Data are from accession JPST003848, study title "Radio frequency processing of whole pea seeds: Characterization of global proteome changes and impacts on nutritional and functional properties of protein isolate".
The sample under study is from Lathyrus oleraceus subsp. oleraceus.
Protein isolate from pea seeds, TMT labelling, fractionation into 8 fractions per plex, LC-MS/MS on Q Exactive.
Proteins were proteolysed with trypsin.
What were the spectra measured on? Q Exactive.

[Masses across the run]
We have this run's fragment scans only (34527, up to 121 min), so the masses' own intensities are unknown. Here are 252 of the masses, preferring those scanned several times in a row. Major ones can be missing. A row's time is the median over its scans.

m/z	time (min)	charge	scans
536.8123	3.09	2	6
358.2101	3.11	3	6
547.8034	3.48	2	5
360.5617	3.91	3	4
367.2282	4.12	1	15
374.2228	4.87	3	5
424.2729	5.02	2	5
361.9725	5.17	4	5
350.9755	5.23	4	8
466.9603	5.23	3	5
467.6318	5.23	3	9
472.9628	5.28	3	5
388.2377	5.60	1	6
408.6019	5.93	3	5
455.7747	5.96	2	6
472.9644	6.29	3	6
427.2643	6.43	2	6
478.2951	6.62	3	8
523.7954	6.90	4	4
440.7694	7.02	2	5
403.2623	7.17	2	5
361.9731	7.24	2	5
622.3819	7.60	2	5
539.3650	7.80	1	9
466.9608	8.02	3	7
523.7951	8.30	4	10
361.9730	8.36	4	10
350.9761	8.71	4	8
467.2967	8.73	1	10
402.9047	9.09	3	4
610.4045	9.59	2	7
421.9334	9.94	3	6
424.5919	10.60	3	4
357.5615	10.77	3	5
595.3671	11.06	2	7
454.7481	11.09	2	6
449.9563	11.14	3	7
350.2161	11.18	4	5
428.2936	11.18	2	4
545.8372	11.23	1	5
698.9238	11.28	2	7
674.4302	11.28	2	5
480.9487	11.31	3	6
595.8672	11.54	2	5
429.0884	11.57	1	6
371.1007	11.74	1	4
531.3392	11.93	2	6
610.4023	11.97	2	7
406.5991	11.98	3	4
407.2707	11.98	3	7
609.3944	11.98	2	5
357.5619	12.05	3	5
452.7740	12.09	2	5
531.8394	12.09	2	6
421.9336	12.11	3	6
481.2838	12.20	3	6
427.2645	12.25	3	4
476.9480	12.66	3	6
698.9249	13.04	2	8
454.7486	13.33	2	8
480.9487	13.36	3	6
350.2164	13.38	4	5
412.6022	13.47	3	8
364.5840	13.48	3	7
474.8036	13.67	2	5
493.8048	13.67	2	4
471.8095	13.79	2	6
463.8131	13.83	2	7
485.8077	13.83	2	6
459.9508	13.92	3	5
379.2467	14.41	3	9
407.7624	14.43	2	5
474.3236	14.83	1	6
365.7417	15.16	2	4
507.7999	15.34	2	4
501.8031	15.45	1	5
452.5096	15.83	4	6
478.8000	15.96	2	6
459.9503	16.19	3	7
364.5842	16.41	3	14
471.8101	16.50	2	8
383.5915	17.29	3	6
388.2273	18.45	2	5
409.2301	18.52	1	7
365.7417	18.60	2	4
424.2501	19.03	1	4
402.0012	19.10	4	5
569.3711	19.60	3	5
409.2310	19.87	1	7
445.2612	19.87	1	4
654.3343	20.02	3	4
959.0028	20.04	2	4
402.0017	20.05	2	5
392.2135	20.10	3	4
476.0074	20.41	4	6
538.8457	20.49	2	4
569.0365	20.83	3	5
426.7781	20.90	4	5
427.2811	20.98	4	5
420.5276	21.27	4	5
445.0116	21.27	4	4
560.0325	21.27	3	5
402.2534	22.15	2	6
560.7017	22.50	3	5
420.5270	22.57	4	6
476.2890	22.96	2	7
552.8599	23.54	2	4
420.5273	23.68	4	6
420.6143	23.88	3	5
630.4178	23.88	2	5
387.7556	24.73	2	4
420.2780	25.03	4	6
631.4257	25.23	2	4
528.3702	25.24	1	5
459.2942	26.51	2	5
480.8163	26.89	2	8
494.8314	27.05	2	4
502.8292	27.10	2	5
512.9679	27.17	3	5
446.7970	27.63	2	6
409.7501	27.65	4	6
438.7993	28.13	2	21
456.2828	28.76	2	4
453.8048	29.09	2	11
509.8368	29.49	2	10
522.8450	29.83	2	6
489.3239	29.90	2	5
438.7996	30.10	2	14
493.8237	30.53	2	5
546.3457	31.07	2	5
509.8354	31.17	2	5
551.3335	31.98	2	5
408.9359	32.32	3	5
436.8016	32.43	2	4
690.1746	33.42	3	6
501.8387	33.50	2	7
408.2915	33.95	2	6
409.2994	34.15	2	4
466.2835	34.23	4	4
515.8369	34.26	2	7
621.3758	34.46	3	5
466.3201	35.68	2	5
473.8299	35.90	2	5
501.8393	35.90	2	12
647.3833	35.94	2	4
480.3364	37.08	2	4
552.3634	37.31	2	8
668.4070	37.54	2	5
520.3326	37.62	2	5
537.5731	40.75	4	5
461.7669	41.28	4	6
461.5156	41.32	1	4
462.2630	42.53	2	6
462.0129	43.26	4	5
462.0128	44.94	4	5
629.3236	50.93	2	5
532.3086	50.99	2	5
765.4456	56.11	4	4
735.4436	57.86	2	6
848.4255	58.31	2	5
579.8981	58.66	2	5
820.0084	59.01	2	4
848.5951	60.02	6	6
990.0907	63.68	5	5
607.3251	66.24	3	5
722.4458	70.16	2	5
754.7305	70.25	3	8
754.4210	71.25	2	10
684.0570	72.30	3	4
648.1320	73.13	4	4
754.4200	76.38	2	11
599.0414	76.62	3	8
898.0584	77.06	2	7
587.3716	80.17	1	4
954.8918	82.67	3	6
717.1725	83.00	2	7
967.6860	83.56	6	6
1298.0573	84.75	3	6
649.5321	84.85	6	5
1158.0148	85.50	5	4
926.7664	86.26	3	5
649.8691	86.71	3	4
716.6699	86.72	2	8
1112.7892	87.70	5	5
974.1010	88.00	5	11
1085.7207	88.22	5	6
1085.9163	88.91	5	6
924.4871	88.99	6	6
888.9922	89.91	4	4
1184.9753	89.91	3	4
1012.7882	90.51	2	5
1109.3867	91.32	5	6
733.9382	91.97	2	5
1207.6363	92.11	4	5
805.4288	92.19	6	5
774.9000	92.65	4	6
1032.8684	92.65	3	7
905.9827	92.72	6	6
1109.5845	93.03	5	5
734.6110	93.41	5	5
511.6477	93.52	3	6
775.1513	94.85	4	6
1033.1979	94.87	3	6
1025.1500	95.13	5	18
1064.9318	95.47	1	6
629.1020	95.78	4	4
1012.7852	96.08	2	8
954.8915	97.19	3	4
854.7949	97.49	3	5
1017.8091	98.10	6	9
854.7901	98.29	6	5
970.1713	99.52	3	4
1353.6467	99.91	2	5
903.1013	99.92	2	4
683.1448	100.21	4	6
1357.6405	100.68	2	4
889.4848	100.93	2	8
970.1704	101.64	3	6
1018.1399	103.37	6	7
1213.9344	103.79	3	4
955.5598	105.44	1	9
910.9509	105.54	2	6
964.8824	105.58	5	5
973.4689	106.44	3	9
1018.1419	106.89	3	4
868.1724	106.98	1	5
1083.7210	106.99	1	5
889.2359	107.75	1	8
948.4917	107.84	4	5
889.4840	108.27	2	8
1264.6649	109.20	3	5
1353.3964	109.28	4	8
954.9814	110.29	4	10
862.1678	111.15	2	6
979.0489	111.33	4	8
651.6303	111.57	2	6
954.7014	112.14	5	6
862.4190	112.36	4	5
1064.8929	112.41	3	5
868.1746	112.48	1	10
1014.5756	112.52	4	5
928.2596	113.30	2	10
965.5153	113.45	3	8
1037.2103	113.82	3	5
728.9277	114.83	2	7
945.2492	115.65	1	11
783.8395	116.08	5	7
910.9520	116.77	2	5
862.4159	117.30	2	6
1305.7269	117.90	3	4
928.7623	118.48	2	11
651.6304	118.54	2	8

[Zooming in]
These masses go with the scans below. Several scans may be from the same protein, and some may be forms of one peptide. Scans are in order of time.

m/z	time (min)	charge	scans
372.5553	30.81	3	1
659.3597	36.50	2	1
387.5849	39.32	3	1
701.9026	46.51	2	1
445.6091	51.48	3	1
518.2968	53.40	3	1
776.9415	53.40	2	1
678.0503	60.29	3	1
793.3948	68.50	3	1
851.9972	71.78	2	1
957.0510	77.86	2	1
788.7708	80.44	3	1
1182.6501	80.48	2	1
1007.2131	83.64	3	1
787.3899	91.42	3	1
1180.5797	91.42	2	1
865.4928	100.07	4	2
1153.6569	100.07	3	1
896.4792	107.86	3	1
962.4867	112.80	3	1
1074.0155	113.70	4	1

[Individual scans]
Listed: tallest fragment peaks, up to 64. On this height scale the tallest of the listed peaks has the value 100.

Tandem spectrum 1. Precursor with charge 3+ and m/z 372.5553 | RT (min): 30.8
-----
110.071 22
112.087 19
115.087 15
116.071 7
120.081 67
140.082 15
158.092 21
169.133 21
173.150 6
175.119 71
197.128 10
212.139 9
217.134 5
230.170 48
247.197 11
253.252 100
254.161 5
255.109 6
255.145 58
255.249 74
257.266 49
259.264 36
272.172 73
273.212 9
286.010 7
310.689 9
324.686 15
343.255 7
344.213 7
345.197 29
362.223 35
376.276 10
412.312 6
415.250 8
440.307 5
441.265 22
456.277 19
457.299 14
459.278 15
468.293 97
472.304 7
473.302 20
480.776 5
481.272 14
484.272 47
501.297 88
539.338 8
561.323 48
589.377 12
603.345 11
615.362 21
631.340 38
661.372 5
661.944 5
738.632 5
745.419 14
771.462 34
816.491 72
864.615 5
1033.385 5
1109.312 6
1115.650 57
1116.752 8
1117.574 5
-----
Likeliest peptide: (+229.16)-DRFPVPR 99%
Source protein: Protein transport protein SEC23 (KIW84_052933, A0A9D4WRD7)
Peak annotations: 112.09 [R-NH3 immonium], 120.08 [F immonium], 158.09 [y1-NH3], 169.13 [int. PV-CO], 175.12 [y1], 197.13 [int. PV], 230.17 [tag ion], 254.16 [y2-H2O], 255.15 [y2-NH3], 272.17 [y2], 324.69 [b3^2+], 345.20 [b1], 468.29 [y4], 473.30 [a2], 484.27 [b2-NH3], 501.30 [b2], 615.36 [y5], 631.34 [b3-NH3], 745.42 [b4], 771.46 [y6], 1115.65 [p]

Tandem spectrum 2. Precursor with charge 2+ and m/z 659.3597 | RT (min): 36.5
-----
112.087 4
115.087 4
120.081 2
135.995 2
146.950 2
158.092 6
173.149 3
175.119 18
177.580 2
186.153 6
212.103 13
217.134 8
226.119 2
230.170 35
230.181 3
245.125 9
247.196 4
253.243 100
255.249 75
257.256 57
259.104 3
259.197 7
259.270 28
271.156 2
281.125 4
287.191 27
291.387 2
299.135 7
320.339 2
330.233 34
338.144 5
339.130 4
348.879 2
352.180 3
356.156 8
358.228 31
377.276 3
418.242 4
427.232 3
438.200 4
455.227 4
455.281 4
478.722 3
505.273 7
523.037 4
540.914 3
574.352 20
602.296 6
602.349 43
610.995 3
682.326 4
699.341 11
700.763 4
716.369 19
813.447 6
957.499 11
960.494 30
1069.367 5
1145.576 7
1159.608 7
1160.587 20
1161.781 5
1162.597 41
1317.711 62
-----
Likeliest peptide: (+229.16)-GAPFPNSGVSR 99%
Source protein: Protein transport protein SEC23 (KIW84_052933, A0A9D4WRD7)
Peak annotations: 112.09 [R-NH3 immonium], 120.08 [F immonium], 158.09 [y1-NH3], 175.12 [y1], 230.17 [tag ion], 245.13 [y2-NH3], 259.10 [int. NSG], 259.20 [a1], 281.13 [int. PNS-H2O], 287.19 [b1], 299.14 [int. PNS], 330.23 [a2], 356.16 [int. PNSG], 358.23 [b2], 418.24 [y4], 455.23 [int. PNSGV], 455.28 [b3], 505.27 [y5], 574.35 [a4], 602.35 [b4], 699.34 [y7-NH3], 716.37 [y7], 813.45 [b6], 957.50 [b8], 960.49 [y9], 1317.71 [p]

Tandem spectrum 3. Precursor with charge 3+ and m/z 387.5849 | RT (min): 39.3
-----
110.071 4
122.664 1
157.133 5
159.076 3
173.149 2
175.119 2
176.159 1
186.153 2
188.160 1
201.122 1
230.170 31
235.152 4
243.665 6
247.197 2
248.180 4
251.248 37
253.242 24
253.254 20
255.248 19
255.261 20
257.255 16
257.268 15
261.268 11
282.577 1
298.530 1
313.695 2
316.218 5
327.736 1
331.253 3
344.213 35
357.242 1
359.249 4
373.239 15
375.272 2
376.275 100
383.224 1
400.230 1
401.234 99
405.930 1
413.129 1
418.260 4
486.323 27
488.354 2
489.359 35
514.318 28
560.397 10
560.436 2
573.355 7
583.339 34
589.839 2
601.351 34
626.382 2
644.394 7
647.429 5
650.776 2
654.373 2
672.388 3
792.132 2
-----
Likeliest peptide: (+229.16)-NGISAIK(+229.16) 99%
Source protein: Aldehyde dehydrogenase family 7 member A1 (P25795)
Peak annotations: 159.08 [int. SA], 201.12 [int. IS], 230.17 [tag ion], 316.22 [a1], 344.21 [b1], 359.25 [y1-NH3], 373.24 [a2], 376.28 [y1], 383.22 [b2-H2O], 401.23 [b2], 486.32 [a3], 489.36 [y2], 514.32 [b3], 560.40 [y3], 573.36 [a4], 583.34 [b4-H2O], 601.35 [b4], 644.39 [a5], 647.43 [y4], 654.37 [b5-H2O], 672.39 [b5]

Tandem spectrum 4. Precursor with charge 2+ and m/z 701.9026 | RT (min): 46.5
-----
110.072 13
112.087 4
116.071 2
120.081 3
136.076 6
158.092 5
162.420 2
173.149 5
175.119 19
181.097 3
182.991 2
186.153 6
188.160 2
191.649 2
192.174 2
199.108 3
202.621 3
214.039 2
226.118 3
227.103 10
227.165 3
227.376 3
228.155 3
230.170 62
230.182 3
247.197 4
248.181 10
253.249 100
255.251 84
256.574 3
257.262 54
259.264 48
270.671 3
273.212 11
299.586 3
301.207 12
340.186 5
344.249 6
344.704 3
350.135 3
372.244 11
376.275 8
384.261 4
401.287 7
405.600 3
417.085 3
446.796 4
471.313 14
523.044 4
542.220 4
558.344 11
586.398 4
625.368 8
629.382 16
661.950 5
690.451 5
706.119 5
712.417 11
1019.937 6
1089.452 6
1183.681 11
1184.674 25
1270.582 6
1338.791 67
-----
Likeliest peptide: (+229.16)-AAVSAM(+15.99)PELLR 99%
Source protein: Uncharacterized protein (KIW84_071839, A0A9D4VKG7)
Peak annotations: 112.09 [R-NH3 immonium], 158.09 [y1-NH3], 175.12 [y1], 230.17 [tag ion], 273.21 [a1], 301.21 [b1], 344.25 [a2], 372.24 [b2], 384.26 [y3-NH3], 401.29 [y3], 471.31 [b3], 558.34 [b4], 629.38 [b5], 712.42 [b6-CH4SO]

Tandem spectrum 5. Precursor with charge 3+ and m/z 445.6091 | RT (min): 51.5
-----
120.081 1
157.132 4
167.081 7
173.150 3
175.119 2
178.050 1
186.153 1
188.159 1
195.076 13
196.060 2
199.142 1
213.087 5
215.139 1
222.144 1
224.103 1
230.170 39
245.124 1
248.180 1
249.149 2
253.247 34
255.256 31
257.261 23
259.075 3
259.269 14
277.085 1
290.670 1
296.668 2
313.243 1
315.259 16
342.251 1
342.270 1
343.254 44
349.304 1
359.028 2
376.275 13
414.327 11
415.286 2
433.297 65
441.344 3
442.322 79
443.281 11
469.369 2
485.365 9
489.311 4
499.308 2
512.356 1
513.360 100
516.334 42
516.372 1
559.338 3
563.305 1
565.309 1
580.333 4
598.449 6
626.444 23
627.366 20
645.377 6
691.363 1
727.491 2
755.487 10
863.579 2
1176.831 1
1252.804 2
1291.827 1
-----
Likeliest peptide: (+229.16)-LVALEM(+15.99)GK(+229.16) 99%
Source protein: Aldehyde dehydrogenase family 7 member A1 (P25795)
Peak annotations: 230.17 [tag ion], 259.08 [int. EM(+15.99)-H2O], 277.09 [int. EM(+15.99)], 290.67 [y3^2+], 315.26 [a1], 343.25 [b1], 376.28 [y1], 414.33 [a2], 415.29 [y2-H2O], 433.30 [y2], 442.32 [b2], 485.37 [a3], 513.36 [b3], 516.33 [y3-CH4SO], 563.31 [y3-NH3], 580.33 [y3], 598.45 [a4], 626.44 [b4], 645.38 [y4-CH4SO], 691.36 [y4-H2O], 727.49 [a5], 755.49 [b5]

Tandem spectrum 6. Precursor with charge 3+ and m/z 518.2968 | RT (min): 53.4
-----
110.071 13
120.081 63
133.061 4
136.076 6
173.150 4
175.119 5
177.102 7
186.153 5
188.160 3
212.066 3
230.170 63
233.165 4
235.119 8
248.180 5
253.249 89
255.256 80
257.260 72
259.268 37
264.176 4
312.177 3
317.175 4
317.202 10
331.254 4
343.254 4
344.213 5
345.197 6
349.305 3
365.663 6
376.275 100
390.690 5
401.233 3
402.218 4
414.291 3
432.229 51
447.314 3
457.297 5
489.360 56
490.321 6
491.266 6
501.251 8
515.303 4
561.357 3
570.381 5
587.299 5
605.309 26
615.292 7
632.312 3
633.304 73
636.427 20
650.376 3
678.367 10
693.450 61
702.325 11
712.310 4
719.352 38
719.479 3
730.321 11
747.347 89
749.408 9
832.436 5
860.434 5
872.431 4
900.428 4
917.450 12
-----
Likeliest peptide: (+229.16)-SDSNNLGFLK(+229.16) 99%
Source protein: Aldehyde dehydrogenase family 7 member A1 (P25795)
Peak annotations: 120.08 [F immonium], 230.17 [tag ion], 317.20 [b1], 376.28 [y1], 432.23 [b2], 489.36 [y2], 491.27 [a3], 501.25 [b3-H2O], 605.31 [a4], 615.29 [b4-H2O], 633.30 [b4], 636.43 [y3], 693.45 [y4], 719.35 [a5], 730.32 [b5-NH3], 747.35 [b5], 832.44 [a6], 860.43 [b6], 900.43 [b7-NH3], 917.45 [b7]

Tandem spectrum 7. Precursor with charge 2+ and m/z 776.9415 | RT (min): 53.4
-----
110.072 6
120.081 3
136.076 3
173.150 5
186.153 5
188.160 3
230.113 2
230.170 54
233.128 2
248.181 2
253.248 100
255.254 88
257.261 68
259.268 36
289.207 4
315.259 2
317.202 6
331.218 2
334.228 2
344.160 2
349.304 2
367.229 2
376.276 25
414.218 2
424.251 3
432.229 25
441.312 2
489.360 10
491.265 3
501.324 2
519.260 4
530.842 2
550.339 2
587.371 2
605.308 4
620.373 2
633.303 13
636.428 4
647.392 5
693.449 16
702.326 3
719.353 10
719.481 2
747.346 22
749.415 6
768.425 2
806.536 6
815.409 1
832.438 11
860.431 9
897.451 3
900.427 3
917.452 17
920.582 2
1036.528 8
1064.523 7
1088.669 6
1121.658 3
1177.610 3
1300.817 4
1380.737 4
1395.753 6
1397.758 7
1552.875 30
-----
Same neutral mass as scan 6, in a different charge state and at about the same time. The peaks in common include scan 6's b4, b5, b6, b7, y1, y2, y3 and y4.
Likeliest peptide: (+229.16)-SDSNNLGFLK(+229.16) 99%
Source protein: Aldehyde dehydrogenase family 7 member A1 (P25795)
Peak annotations: 120.08 [F immonium], 230.17 [tag ion], 289.21 [a1], 317.20 [b1], 376.28 [y1], 414.22 [b2-H2O], 432.23 [b2], 489.36 [y2], 491.27 [a3], 519.26 [b3], 605.31 [a4], 633.30 [b4], 636.43 [y3], 693.45 [y4], 719.35 [a5], 747.35 [b5], 768.43 [p-NH3^2+], 806.54 [y5], 832.44 [a6], 860.43 [b6], 900.43 [b7-NH3], 917.45 [b7], 920.58 [y6], 1036.53 [a8], 1064.52 [b8], 1121.66 [y8], 1177.61 [b9], 1552.88 [p]

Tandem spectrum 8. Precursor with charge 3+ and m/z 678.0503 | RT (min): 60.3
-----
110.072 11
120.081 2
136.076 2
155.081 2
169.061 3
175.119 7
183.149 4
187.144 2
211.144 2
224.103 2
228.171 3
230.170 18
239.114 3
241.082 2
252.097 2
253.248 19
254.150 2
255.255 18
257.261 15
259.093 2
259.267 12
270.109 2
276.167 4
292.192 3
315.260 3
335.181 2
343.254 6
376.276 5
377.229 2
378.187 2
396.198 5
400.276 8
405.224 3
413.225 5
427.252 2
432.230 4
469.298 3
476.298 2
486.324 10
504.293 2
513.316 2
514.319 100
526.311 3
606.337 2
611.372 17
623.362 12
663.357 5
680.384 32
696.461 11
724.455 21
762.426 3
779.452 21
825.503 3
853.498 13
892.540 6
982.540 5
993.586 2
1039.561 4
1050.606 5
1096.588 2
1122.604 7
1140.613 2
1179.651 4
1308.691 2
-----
Likeliest peptide: (+229.16)-IGNPLEEGTLVGPLHTR 99%
Source protein: Aldehyde dehydrogenase family 7 member A1 (P25795)
Peak annotations: 110.07 [H immonium], 155.08 [int. GP], 175.12 [y1], 183.15 [int. PL-CO], 211.14 [int. PL], 230.17 [tag ion], 239.11 [int. HT], 241.08 [int. EE-H2O], 254.15 [int. VGP], 259.09 [int. EE], 276.17 [y2], 315.26 [a1], 343.25 [b1], 396.20 [y3-NH3], 400.28 [b2], 405.22 [int. GPLH], 413.23 [y3], 486.32 [a3], 514.32 [b3], 526.31 [y4], 606.34 [y5-NH3], 611.37 [b4], 623.36 [y5], 663.36 [y6-NH3], 680.38 [y6], 696.46 [a5], 724.46 [b5], 762.43 [y7-NH3], 779.45 [y7], 825.50 [a6], 853.50 [b6], 892.54 [y8], 982.54 [b7], 993.59 [y9], 1039.56 [b8], 1050.61 [y10], 1122.60 [b9-H2O], 1140.61 [b9], 1179.65 [y11], 1308.69 [y12]

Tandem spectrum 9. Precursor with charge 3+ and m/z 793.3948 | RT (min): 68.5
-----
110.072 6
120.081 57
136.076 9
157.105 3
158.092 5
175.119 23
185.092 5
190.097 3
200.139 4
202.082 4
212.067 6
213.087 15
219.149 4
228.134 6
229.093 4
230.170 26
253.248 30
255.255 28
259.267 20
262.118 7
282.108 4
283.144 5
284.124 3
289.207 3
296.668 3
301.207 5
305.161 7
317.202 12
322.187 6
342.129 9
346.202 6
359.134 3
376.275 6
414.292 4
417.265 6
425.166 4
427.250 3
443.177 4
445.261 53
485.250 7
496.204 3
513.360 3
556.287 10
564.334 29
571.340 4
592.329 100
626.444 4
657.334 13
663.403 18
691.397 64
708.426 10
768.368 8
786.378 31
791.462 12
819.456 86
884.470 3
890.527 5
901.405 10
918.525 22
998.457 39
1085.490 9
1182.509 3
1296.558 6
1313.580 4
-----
Likeliest peptide: (+229.16)-SQFVQVFNNSPDETAYFR 99%
Source protein: Protein transport protein SEC23 (KIW84_052933, A0A9D4WRD7)
Peak annotations: 120.08 [F immonium], 136.08 [Y immonium], 158.09 [y1-NH3], 175.12 [y1], 185.09 [int. SP], 200.14 [int. VQ-CO], 202.08 [int. NS], 213.09 [int. PD], 228.13 [int. VQ], 229.09 [int. NN], 230.17 [tag ion], 262.12 [int. FN], 289.21 [a1], 305.16 [y2-NH3], 317.20 [b1], 322.19 [y2], 342.13 [int. PDE], 417.27 [a2], 427.25 [b2-H2O], 443.18 [int. PDET], 445.26 [b2], 485.25 [y3], 556.29 [y4], 564.33 [a3], 592.33 [b3], 657.33 [y5], 663.40 [a4], 691.40 [b4], 768.37 [y6-H2O], 786.38 [y6], 791.46 [a5], 819.46 [b5], 890.53 [a6], 901.41 [y7], 918.53 [b6], 998.46 [y8], 1085.49 [y9], 1182.51 [y10-NH3], 1296.56 [y11-NH3], 1313.58 [y11]

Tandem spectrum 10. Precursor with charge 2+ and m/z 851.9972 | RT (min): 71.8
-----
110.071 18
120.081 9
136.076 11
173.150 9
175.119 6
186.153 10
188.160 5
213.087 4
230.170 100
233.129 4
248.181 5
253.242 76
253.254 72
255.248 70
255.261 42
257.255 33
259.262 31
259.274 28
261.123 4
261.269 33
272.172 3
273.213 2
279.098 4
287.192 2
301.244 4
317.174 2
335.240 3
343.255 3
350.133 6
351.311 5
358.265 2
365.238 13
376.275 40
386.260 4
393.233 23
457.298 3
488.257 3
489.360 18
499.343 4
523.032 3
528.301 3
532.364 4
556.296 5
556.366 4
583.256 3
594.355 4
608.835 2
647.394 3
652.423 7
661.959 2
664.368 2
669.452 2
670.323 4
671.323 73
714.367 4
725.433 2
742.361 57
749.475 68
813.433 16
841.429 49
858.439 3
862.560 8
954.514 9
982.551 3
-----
Likeliest peptide: (+229.16)-YYDAVIPYLK(+229.16) 99%
Source protein: Uncharacterized protein (KIW84_071839, A0A9D4VKG7)
Peak annotations: 136.08 [Y immonium], 230.17 [tag ion], 350.13 [int. YDA], 358.27 [y1-H2O], 365.24 [a1], 376.28 [y1], 393.23 [b1], 489.36 [y2], 528.30 [a2], 556.30 [b2], 652.42 [y3], 671.32 [b3], 714.37 [a4], 742.36 [b4], 749.48 [y4], 813.43 [a5], 841.43 [b5], 862.56 [y5], 954.51 [b6]

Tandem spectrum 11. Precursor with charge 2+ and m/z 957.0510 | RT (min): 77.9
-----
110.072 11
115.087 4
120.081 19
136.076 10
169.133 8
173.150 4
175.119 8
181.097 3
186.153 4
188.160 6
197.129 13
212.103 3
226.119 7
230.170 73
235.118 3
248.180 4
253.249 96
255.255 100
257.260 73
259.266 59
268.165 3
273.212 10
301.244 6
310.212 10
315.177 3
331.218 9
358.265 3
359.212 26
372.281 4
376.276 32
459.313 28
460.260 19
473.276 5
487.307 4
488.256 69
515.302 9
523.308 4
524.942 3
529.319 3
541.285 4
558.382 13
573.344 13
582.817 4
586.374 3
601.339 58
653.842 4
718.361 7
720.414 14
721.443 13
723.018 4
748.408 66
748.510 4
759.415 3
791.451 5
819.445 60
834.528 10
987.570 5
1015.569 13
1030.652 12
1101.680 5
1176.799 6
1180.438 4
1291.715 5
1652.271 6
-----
Likeliest peptide: (+229.16)-EELFAPVLYVM(+15.99)K(+229.16) 99%
Source protein: Aldehyde dehydrogenase family 7 member A1 (P25795)
Peak annotations: 120.08 [F immonium], 136.08 [Y immonium], 230.17 [tag ion], 268.17 [int. APV], 310.21 [int. PVL], 331.22 [a1], 358.27 [y1-H2O], 359.21 [b1], 376.28 [y1], 459.31 [y2-CH4SO], 460.26 [a2], 473.28 [int. PVLY], 488.26 [b2], 523.31 [y2], 558.38 [y3-CH4SO], 573.34 [a3], 601.34 [b3], 720.41 [a4], 721.44 [y4-CH4SO], 748.41 [b4], 791.45 [a5], 819.45 [b5], 834.53 [y5-CH4SO], 987.57 [a7], 1015.57 [b7], 1030.65 [y7-CH4SO], 1101.68 [y8-CH4SO], 1291.72 [b9]

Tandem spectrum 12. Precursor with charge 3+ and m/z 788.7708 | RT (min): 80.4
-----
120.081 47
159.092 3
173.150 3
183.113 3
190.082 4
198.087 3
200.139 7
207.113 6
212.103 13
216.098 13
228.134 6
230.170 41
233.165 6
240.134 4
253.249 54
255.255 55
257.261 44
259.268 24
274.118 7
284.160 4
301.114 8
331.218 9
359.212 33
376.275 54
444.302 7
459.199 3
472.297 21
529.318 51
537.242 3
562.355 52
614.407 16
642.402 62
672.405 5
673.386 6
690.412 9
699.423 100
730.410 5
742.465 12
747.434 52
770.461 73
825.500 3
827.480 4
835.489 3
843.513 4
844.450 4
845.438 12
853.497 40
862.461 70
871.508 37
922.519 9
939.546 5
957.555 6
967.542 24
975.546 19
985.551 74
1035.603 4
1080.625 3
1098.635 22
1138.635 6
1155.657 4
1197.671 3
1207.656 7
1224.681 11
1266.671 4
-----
Likeliest peptide: (+229.16)-EIGLGATNIGSFIN(+0.98)GQWK(+229.16) 99%
Source protein: Aldehyde dehydrogenase family 7 member A1 (P25795)
Peak annotations: 120.08 [F immonium], 159.09 [W immonium], 198.09 [int. TN-H2O], 200.14 [int. NI-CO], 216.10 [int. TN], 228.13 [int. NI], 230.17 [tag ion], 301.11 [int. N(+0.98)GQ], 331.22 [a1], 359.21 [b1], 376.28 [y1], 444.30 [a2], 472.30 [b2], 529.32 [b3], 562.36 [y2], 614.41 [a4], 642.40 [b4], 672.41 [y3-H2O], 673.39 [y3-NH3], 690.41 [y3], 699.42 [b5], 730.41 [y4-NH3], 742.47 [a6], 747.43 [y4], 770.46 [b6], 843.51 [a7], 845.44 [y5-NH3], 853.50 [b7-H2O], 862.46 [y5], 871.51 [b7], 957.56 [a8], 967.54 [b8-H2O], 975.55 [y6], 985.55 [b8], 1080.63 [b9-H2O], 1098.64 [b9], 1138.64 [b10-NH3], 1155.66 [b10], 1224.68 [b11-H2O], 1266.67 [y9]

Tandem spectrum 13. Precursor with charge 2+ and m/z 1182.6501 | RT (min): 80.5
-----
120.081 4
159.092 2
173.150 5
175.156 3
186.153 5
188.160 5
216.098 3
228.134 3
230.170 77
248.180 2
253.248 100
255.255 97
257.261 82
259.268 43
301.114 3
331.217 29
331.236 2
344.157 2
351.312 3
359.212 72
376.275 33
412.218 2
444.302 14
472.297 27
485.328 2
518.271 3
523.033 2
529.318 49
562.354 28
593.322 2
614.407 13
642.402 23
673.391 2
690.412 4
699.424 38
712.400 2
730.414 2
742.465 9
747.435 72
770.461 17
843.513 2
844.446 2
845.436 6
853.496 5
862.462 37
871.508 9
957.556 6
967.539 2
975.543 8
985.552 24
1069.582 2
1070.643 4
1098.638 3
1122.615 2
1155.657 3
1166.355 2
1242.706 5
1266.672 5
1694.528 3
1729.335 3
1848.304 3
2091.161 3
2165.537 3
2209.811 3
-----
Same neutral mass as scan 12, in a different charge state and at about the same time. Recurring here: that scan's b10, y1, y2, y3, y4, y5, y6 and y9.
Likeliest peptide: (+229.16)-EIGLGATNIGSFIN(+0.98)GQWK(+229.16) 99%
Source protein: Aldehyde dehydrogenase family 7 member A1 (P25795)
Peak annotations: 120.08 [F immonium], 159.09 [W immonium], 216.10 [int. TN], 228.13 [int. NI], 230.17 [tag ion], 301.11 [int. N(+0.98)GQ], 331.22 [a1], 344.16 [int. GATN], 359.21 [b1], 376.28 [y1], 444.30 [a2], 472.30 [b2], 529.32 [b3], 562.35 [y2], 614.41 [a4], 642.40 [b4], 673.39 [y3-NH3], 690.41 [y3], 699.42 [b5], 730.41 [y4-NH3], 742.47 [a6], 747.44 [y4], 770.46 [b6], 843.51 [a7], 845.44 [y5-NH3], 853.50 [b7-H2O], 862.46 [y5], 871.51 [b7], 957.56 [a8], 967.54 [b8-H2O], 975.54 [y6], 985.55 [b8], 1070.64 [a9], 1098.64 [b9], 1122.62 [y7], 1155.66 [b10], 1266.67 [y9]

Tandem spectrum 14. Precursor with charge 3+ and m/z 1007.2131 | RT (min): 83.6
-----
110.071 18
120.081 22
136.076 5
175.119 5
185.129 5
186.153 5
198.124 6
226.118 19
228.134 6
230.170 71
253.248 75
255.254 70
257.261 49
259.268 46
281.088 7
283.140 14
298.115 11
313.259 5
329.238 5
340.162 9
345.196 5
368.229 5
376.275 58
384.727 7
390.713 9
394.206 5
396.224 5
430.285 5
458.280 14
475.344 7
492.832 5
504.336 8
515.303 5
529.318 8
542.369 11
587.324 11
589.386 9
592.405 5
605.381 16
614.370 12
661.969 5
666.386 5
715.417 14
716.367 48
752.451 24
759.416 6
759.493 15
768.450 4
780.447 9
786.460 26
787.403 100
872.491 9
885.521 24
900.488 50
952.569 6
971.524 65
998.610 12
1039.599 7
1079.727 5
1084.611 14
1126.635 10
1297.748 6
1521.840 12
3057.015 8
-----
Likeliest peptide: (+229.16)-DLEEAIALNNSVPQGLSSSIFTQK(+229.16) 99%
Source protein: Aldehyde dehydrogenase family 7 member A1 (P25795)
Peak annotations: 120.08 [F immonium], 185.13 [int. AI], 198.12 [int. PQ-CO], 226.12 [int. PQ], 228.13 [int. LN], 230.17 [tag ion], 283.14 [int. PQG], 345.20 [b1], 376.28 [y1], 396.22 [int. PQGL], 430.29 [a2], 458.28 [b2], 504.34 [y2], 587.32 [b3], 605.38 [y3], 716.37 [b4], 752.45 [y4], 787.40 [b5], 872.49 [a6], 900.49 [b6], 952.57 [y6], 971.52 [b7], 1039.60 [y7], 1084.61 [b8], 1126.64 [y8], 1521.84 [y12]

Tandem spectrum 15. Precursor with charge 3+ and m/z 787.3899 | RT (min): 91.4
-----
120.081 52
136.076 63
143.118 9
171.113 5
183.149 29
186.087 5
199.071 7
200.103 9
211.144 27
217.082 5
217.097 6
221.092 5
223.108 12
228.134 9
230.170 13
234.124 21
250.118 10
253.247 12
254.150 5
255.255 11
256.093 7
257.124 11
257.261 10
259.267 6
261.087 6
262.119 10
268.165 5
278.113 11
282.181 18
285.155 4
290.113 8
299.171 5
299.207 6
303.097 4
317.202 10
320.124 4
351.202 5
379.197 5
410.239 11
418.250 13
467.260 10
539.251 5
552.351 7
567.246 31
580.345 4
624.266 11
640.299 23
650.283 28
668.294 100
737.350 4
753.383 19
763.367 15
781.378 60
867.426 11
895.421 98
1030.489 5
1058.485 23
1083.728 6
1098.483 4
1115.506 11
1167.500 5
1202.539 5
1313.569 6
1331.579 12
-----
Likeliest peptide: [+229.1629]-STC[+45.9877]TINYGSELPLAQGINFG 90%
Source protein: Aldehyde dehydrogenase family 7 member A1 (P25795)
Peak annotations: 120.08 [F immonium], 136.08 [Y immonium], 143.12 [int. GI-CO], 171.11 [int. GI], 183.15 [int. LP-CO], 186.09 [int. QG], 199.07 [int. SE-H2O], 200.10 [int. AQ], 211.14 [int. LP], 217.08 [int. SE], 221.09 [int. YG], 223.11 [y2], 228.13 [int. IN], 230.17 [tag ion], 234.12 [int. NF-CO], 250.12 [int. NY-CO], 257.12 [int. AQG], 262.12 [int. NF], 278.11 [int. NY], 282.18 [int. PLA], 285.16 [int. GIN], 299.17 [int. QGI], 317.20 [b1], 320.12 [y3-NH3], 410.24 [int. PLAQ], 418.25 [b2], 467.26 [int. PLAQG], 539.25 [a3], 567.25 [b3], 580.35 [int. PLAQGI], 640.30 [a4], 650.28 [b4-H2O], 668.29 [b4], 753.38 [a5], 763.37 [b5-H2O], 781.38 [b5], 867.43 [a6], 895.42 [b6], 1030.49 [a7], 1058.49 [b7], 1098.48 [b8-NH3], 1115.51 [b8], 1202.54 [b9], 1313.57 [b10-H2O], 1331.58 [b10]

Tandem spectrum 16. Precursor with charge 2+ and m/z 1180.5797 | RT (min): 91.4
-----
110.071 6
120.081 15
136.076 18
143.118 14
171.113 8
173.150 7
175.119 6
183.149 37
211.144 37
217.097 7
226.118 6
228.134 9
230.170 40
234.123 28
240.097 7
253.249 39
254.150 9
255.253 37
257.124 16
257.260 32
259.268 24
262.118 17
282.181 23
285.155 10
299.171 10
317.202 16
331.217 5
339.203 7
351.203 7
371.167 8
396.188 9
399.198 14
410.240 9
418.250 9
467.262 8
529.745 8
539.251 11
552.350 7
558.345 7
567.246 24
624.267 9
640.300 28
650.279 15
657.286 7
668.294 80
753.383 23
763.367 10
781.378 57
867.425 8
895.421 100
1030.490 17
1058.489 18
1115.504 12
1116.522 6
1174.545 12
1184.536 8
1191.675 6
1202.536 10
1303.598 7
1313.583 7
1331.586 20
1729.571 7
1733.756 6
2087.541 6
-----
The same neutral mass as scan 15, in a different charge state and at about the same time. Recurring here: that scan's b3, b4, b5, b6, b7, b8, b9 and b10.
Likeliest peptide: [+229.1629]-STC[+45.9877]TINYGSELPLAQGINFG 90%
Source protein: Aldehyde dehydrogenase family 7 member A1 (P25795)
Peak annotations: 120.08 [F immonium], 136.08 [Y immonium], 230.17 [tag ion], 257.12 [int. AQG], 282.18 [int. PLA], 285.16 [int. GIN], 299.17 [int. QGI], 317.20 [b1], 410.24 [int. PLAQ], 418.25 [b2], 467.26 [int. PLAQG], 539.25 [a3], 567.25 [b3], 640.30 [a4], 650.28 [b4-H2O], 668.29 [b4], 753.38 [a5], 763.37 [b5-H2O], 781.38 [b5], 867.43 [a6], 895.42 [b6], 1030.49 [a7], 1058.49 [b7], 1115.50 [b8], 1174.55 [a9], 1184.54 [b9-H2O], 1202.54 [b9], 1331.59 [b10]

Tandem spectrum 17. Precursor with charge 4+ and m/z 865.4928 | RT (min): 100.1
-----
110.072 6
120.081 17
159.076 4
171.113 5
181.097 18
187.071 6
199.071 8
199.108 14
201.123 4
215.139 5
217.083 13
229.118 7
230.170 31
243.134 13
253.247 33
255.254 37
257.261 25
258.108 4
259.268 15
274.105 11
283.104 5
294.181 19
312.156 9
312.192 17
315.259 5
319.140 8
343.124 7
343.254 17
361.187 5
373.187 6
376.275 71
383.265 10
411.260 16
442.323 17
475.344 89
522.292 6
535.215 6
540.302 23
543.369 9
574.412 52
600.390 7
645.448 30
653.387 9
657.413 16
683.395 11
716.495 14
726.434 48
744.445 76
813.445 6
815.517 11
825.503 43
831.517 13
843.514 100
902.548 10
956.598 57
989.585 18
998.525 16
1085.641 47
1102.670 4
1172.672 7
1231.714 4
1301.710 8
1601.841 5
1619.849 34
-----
Likeliest peptide: (+229.16)-IVTGGSVLESEGNFVVPTIVEISADAAVVK(+229.16) 99%
Source protein: Aldehyde dehydrogenase family 7 member A1 (P25795)
Peak annotations: 120.08 [F immonium], 159.08 [int. TG], 171.11 [int. AV], 181.10 [int. PT-H2O], 187.07 [int. EG], 199.07 [int. ES-H2O], 199.11 [int. PT], 201.12 [int. VT], 215.14 [int. TI], 217.08 [int. ES], 229.12 [int. VE], 230.17 [tag ion], 243.13 [int. LE], 258.11 [int. ADA], 274.11 [int. SEG], 294.18 [int. PTI-H2O], 312.19 [int. PTI], 315.26 [a1], 319.14 [int. GNF], 343.25 [b1], 361.19 [int. NFV], 376.28 [y1], 411.26 [int. VPTI], 442.32 [b2], 475.34 [y2], 540.30 [int. PTIVE], 543.37 [b3], 574.41 [y3], 600.39 [b4], 645.45 [y4], 653.39 [int. PTIVEI], 657.41 [b5], 726.43 [b6-H2O], 744.45 [b6], 815.52 [a7], 825.50 [b7-H2O], 831.52 [y6], 843.51 [b7], 902.55 [y7], 956.60 [b8], 989.59 [y8], 1085.64 [b9], 1102.67 [y9], 1172.67 [b10], 1231.71 [y10], 1301.71 [b11], 1601.84 [b14-H2O], 1619.85 [b14]

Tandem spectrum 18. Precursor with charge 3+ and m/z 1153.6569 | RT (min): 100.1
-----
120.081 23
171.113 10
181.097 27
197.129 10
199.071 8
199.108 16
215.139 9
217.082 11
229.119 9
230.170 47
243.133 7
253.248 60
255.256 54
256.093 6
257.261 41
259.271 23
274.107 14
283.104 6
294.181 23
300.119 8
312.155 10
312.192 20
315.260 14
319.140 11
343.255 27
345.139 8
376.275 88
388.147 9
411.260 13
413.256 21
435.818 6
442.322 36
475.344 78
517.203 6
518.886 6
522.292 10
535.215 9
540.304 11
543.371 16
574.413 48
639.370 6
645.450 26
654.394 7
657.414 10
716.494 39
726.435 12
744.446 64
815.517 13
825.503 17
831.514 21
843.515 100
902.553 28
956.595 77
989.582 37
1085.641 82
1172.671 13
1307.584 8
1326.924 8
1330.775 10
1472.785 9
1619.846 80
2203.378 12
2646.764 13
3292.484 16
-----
The same neutral mass as scan 17, in a different charge state and at about the same time. Shared peaks include scan 17's b14, y1, y2, y3, y4, y6, y7 and y8.
Likeliest peptide: (+229.16)-IVTGGSVLESEGNFVVPTIVEISADAAVVK(+229.16) 99%
Source protein: Aldehyde dehydrogenase family 7 member A1 (P25795)
Peak annotations: 120.08 [F immonium], 171.11 [int. AV], 181.10 [int. PT-H2O], 197.13 [int. VP], 199.07 [int. ES-H2O], 199.11 [int. PT], 215.14 [int. TI], 217.08 [int. ES], 229.12 [int. VE], 230.17 [tag ion], 243.13 [int. LE], 294.18 [int. PTI-H2O], 312.19 [int. PTI], 315.26 [a1], 319.14 [int. GNF], 343.26 [b1], 345.14 [int. SADA], 376.28 [y1], 388.15 [int. SEGN], 411.26 [int. VPTI], 442.32 [b2], 475.34 [y2], 540.30 [int. PTIVE], 543.37 [b3], 574.41 [y3], 645.45 [y4], 657.41 [b5], 716.49 [y5], 726.44 [b6-H2O], 744.45 [b6], 815.52 [a7], 825.50 [b7-H2O], 831.51 [y6], 843.52 [b7], 902.55 [y7], 956.60 [b8], 989.58 [y8], 1085.64 [b9], 1172.67 [b10], 1330.78 [y11], 1472.79 [b13], 1619.85 [b14]

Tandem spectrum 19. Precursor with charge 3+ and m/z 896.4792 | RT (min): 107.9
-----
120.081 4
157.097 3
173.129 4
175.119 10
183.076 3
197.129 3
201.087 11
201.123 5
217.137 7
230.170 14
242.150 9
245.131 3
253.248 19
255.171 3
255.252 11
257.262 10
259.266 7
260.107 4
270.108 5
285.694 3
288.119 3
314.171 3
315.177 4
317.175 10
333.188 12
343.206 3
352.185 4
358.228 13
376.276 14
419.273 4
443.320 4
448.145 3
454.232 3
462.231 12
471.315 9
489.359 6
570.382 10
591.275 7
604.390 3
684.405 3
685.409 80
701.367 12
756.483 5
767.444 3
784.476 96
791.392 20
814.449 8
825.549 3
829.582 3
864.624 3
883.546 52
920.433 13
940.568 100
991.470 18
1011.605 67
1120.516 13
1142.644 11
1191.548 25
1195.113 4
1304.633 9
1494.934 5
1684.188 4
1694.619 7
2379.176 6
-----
Likeliest peptide: (+229.16)-QIVDVVGAMLQIAEAESLEEGTR 99%
Source protein: Uncharacterized protein (KIW84_071839, A0A9D4VKG7)
Peak annotations: 157.10 [int. VG], 173.13 [int. SL-CO], 175.12 [y1], 183.08 [int. AE-H2O], 201.09 [int. AE], 201.12 [int. SL], 217.14 [int. ML-CO], 230.17 [tag ion], 242.15 [int. LQ], 245.13 [int. ML], 260.11 [int. GAM], 270.11 [int. AES-H2O], 288.12 [int. AES], 314.17 [int. VDV], 315.18 [y3-H2O], 333.19 [y3], 358.23 [b1], 443.32 [a2], 462.23 [y4], 471.32 [b2], 570.38 [b3], 591.28 [y5], 685.41 [b4], 756.48 [a5], 767.44 [b5-NH3], 784.48 [b5], 791.39 [y7], 883.55 [b6], 920.43 [y8], 940.57 [b7], 991.47 [y9], 1011.61 [b8], 1120.52 [y10], 1142.64 [b9], 1191.55 [y11], 1304.63 [y12]

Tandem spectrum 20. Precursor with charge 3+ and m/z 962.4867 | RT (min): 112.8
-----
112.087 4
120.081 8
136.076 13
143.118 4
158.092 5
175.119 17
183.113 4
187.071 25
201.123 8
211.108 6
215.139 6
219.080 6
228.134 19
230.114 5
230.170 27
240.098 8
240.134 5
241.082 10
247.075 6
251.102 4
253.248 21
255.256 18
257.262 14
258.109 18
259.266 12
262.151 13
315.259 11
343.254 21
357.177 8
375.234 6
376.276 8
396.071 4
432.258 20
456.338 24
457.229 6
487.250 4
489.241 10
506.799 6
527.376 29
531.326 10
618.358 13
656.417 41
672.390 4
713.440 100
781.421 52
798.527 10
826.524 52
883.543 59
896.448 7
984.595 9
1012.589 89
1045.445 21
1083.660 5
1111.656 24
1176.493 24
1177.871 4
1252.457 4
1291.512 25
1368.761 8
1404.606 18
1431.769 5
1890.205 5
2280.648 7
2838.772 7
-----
Likeliest peptide: [+229.1629]-ILAEGIGEVQEIIDMC[+45.9877]DYSVGLSR 90%
Source protein: Aldehyde dehydrogenase family 7 member A1 (P25795)
Peak annotations: 112.09 [R-NH3 immonium], 136.08 [Y immonium], 158.09 [y1-NH3], 175.12 [y1], 183.11 [int. LS-H2O], 187.07 [int. EG], 201.12 [int. LS], 219.08 [int. DM-CO], 228.13 [int. VQ], 230.11 [int. QE-CO], 230.17 [tag ion], 240.10 [int. QE-H2O], 247.08 [int. DM], 251.10 [int. YS], 258.11 [int. QE], 262.15 [y2], 315.26 [a1], 343.25 [b1], 357.18 [int. EVQ], 375.23 [y3], 396.07 [int. DMC[+45.9877]], 432.26 [y4], 456.34 [b2], 527.38 [b3], 531.33 [y5], 618.36 [y6], 656.42 [b4], 713.44 [b5], 781.42 [y7], 798.53 [a6], 826.52 [b6], 883.54 [b7], 896.45 [y8], 984.60 [a8], 1012.59 [b8], 1045.45 [y9], 1083.66 [a9], 1111.66 [b9], 1176.49 [y10], 1291.51 [y11], 1368.76 [b11], 1404.61 [y12]

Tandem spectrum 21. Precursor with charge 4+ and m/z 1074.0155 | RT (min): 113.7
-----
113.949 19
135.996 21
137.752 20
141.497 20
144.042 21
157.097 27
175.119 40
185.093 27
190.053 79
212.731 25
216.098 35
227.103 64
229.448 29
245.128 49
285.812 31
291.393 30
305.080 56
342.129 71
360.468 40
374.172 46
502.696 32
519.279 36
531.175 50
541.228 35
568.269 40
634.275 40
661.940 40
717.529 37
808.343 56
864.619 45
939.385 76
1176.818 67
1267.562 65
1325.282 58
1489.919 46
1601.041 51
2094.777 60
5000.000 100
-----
Likeliest peptide: (+42.01)-M(+15.99)DPESTQLQQSQLAAILGADPSPFESLISQLMSSSNEER 60%
Source protein: Uncharacterized protein (KIW84_071839, A0A9D4VKG7), if the peptide is right
Peak annotations: 175.12 [y1], 190.05 [b1], 305.08 [b2], 342.13 [int. DPE], 374.17 [int. PFE], 531.18 [b4], 634.28 [y5], 808.34 [y7], 939.39 [y8], 1267.56 [y11]

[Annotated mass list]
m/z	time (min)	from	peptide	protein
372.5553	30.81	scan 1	(+229.16)-DRFPVPR	Protein transport protein SEC23 (A0A9D4WRD7)
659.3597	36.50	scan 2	(+229.16)-GAPFPNSGVSR	Protein transport protein SEC23 (A0A9D4WRD7)
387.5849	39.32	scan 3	(+229.16)-NGISAIK(+229.16)	Aldehyde dehydrogenase family 7 member A1 (P25795)
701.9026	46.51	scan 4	(+229.16)-AAVSAM(+15.99)PELLR	Uncharacterized protein (A0A9D4VKG7)
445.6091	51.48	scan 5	(+229.16)-LVALEM(+15.99)GK(+229.16)	Aldehyde dehydrogenase family 7 member A1 (P25795)
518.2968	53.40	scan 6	(+229.16)-SDSNNLGFLK(+229.16)	Aldehyde dehydrogenase family 7 member A1 (P25795)
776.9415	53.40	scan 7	(+229.16)-SDSNNLGFLK(+229.16)	Aldehyde dehydrogenase family 7 member A1 (P25795)
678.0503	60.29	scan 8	(+229.16)-IGNPLEEGTLVGPLHTR	Aldehyde dehydrogenase family 7 member A1 (P25795)
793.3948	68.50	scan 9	(+229.16)-SQFVQVFNNSPDETAYFR	Protein transport protein SEC23 (A0A9D4WRD7)
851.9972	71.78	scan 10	(+229.16)-YYDAVIPYLK(+229.16)	Uncharacterized protein (A0A9D4VKG7)
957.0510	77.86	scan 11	(+229.16)-EELFAPVLYVM(+15.99)K(+229.16)	Aldehyde dehydrogenase family 7 member A1 (P25795)
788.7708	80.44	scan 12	(+229.16)-EIGLGATNIGSFIN(+0.98)GQWK(+229.16)	Aldehyde dehydrogenase family 7 member A1 (P25795)
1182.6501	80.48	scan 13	(+229.16)-EIGLGATNIGSFIN(+0.98)GQWK(+229.16)	Aldehyde dehydrogenase family 7 member A1 (P25795)
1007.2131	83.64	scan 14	(+229.16)-DLEEAIALNNSVPQGLSSSIFTQK(+229.16)	Aldehyde dehydrogenase family 7 member A1 (P25795)
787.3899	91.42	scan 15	[+229.1629]-STC[+45.9877]TINYGSELPLAQGINFG	Aldehyde dehydrogenase family 7 member A1 (P25795)
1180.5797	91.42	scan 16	[+229.1629]-STC[+45.9877]TINYGSELPLAQGINFG	Aldehyde dehydrogenase family 7 member A1 (P25795)
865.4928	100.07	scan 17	(+229.16)-IVTGGSVLESEGNFVVPTIVEISADAAVVK(+229.16)	Aldehyde dehydrogenase family 7 member A1 (P25795)
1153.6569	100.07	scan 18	(+229.16)-IVTGGSVLESEGNFVVPTIVEISADAAVVK(+229.16)	Aldehyde dehydrogenase family 7 member A1 (P25795)
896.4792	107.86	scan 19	(+229.16)-QIVDVVGAMLQIAEAESLEEGTR	Uncharacterized protein (A0A9D4VKG7)
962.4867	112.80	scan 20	[+229.1629]-ILAEGIGEVQEIIDMC[+45.9877]DYSVGLSR	Aldehyde dehydrogenase family 7 member A1 (P25795)
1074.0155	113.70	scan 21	(+42.01)-M(+15.99)DPESTQLQQSQLAAILGADPSPFESLISQLMSSSNEER (uncertain)	Uncharacterized protein (A0A9D4VKG7), if the peptide is right

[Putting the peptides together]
- Scans 1, 2 and 9: 3 peptides of Protein transport protein SEC23 (KIW84_052933, A0A9D4WRD7). These scans cover residues 216-226, 586-603 and 697-703 of its 761 residues.
- Scans 3, 5, 6, 7, 8, 11, 12, 13, 14, 15, 16, 17, 18 and 20: 10 peptides of Aldehyde dehydrogenase family 7 member A1 (P25795). These scans cover residues 3-30, 101-132, 329-345, 353-359, 365-406, 409-432 and 489-508 of its 508 residues.
- Scans 4, 10 and 19: 3 peptides of Uncharacterized protein (KIW84_071839, A0A9D4VKG7). These scans cover residues 270-292, 542-551 and 733-743 of its 1117 residues. Scan 21 may belong here too.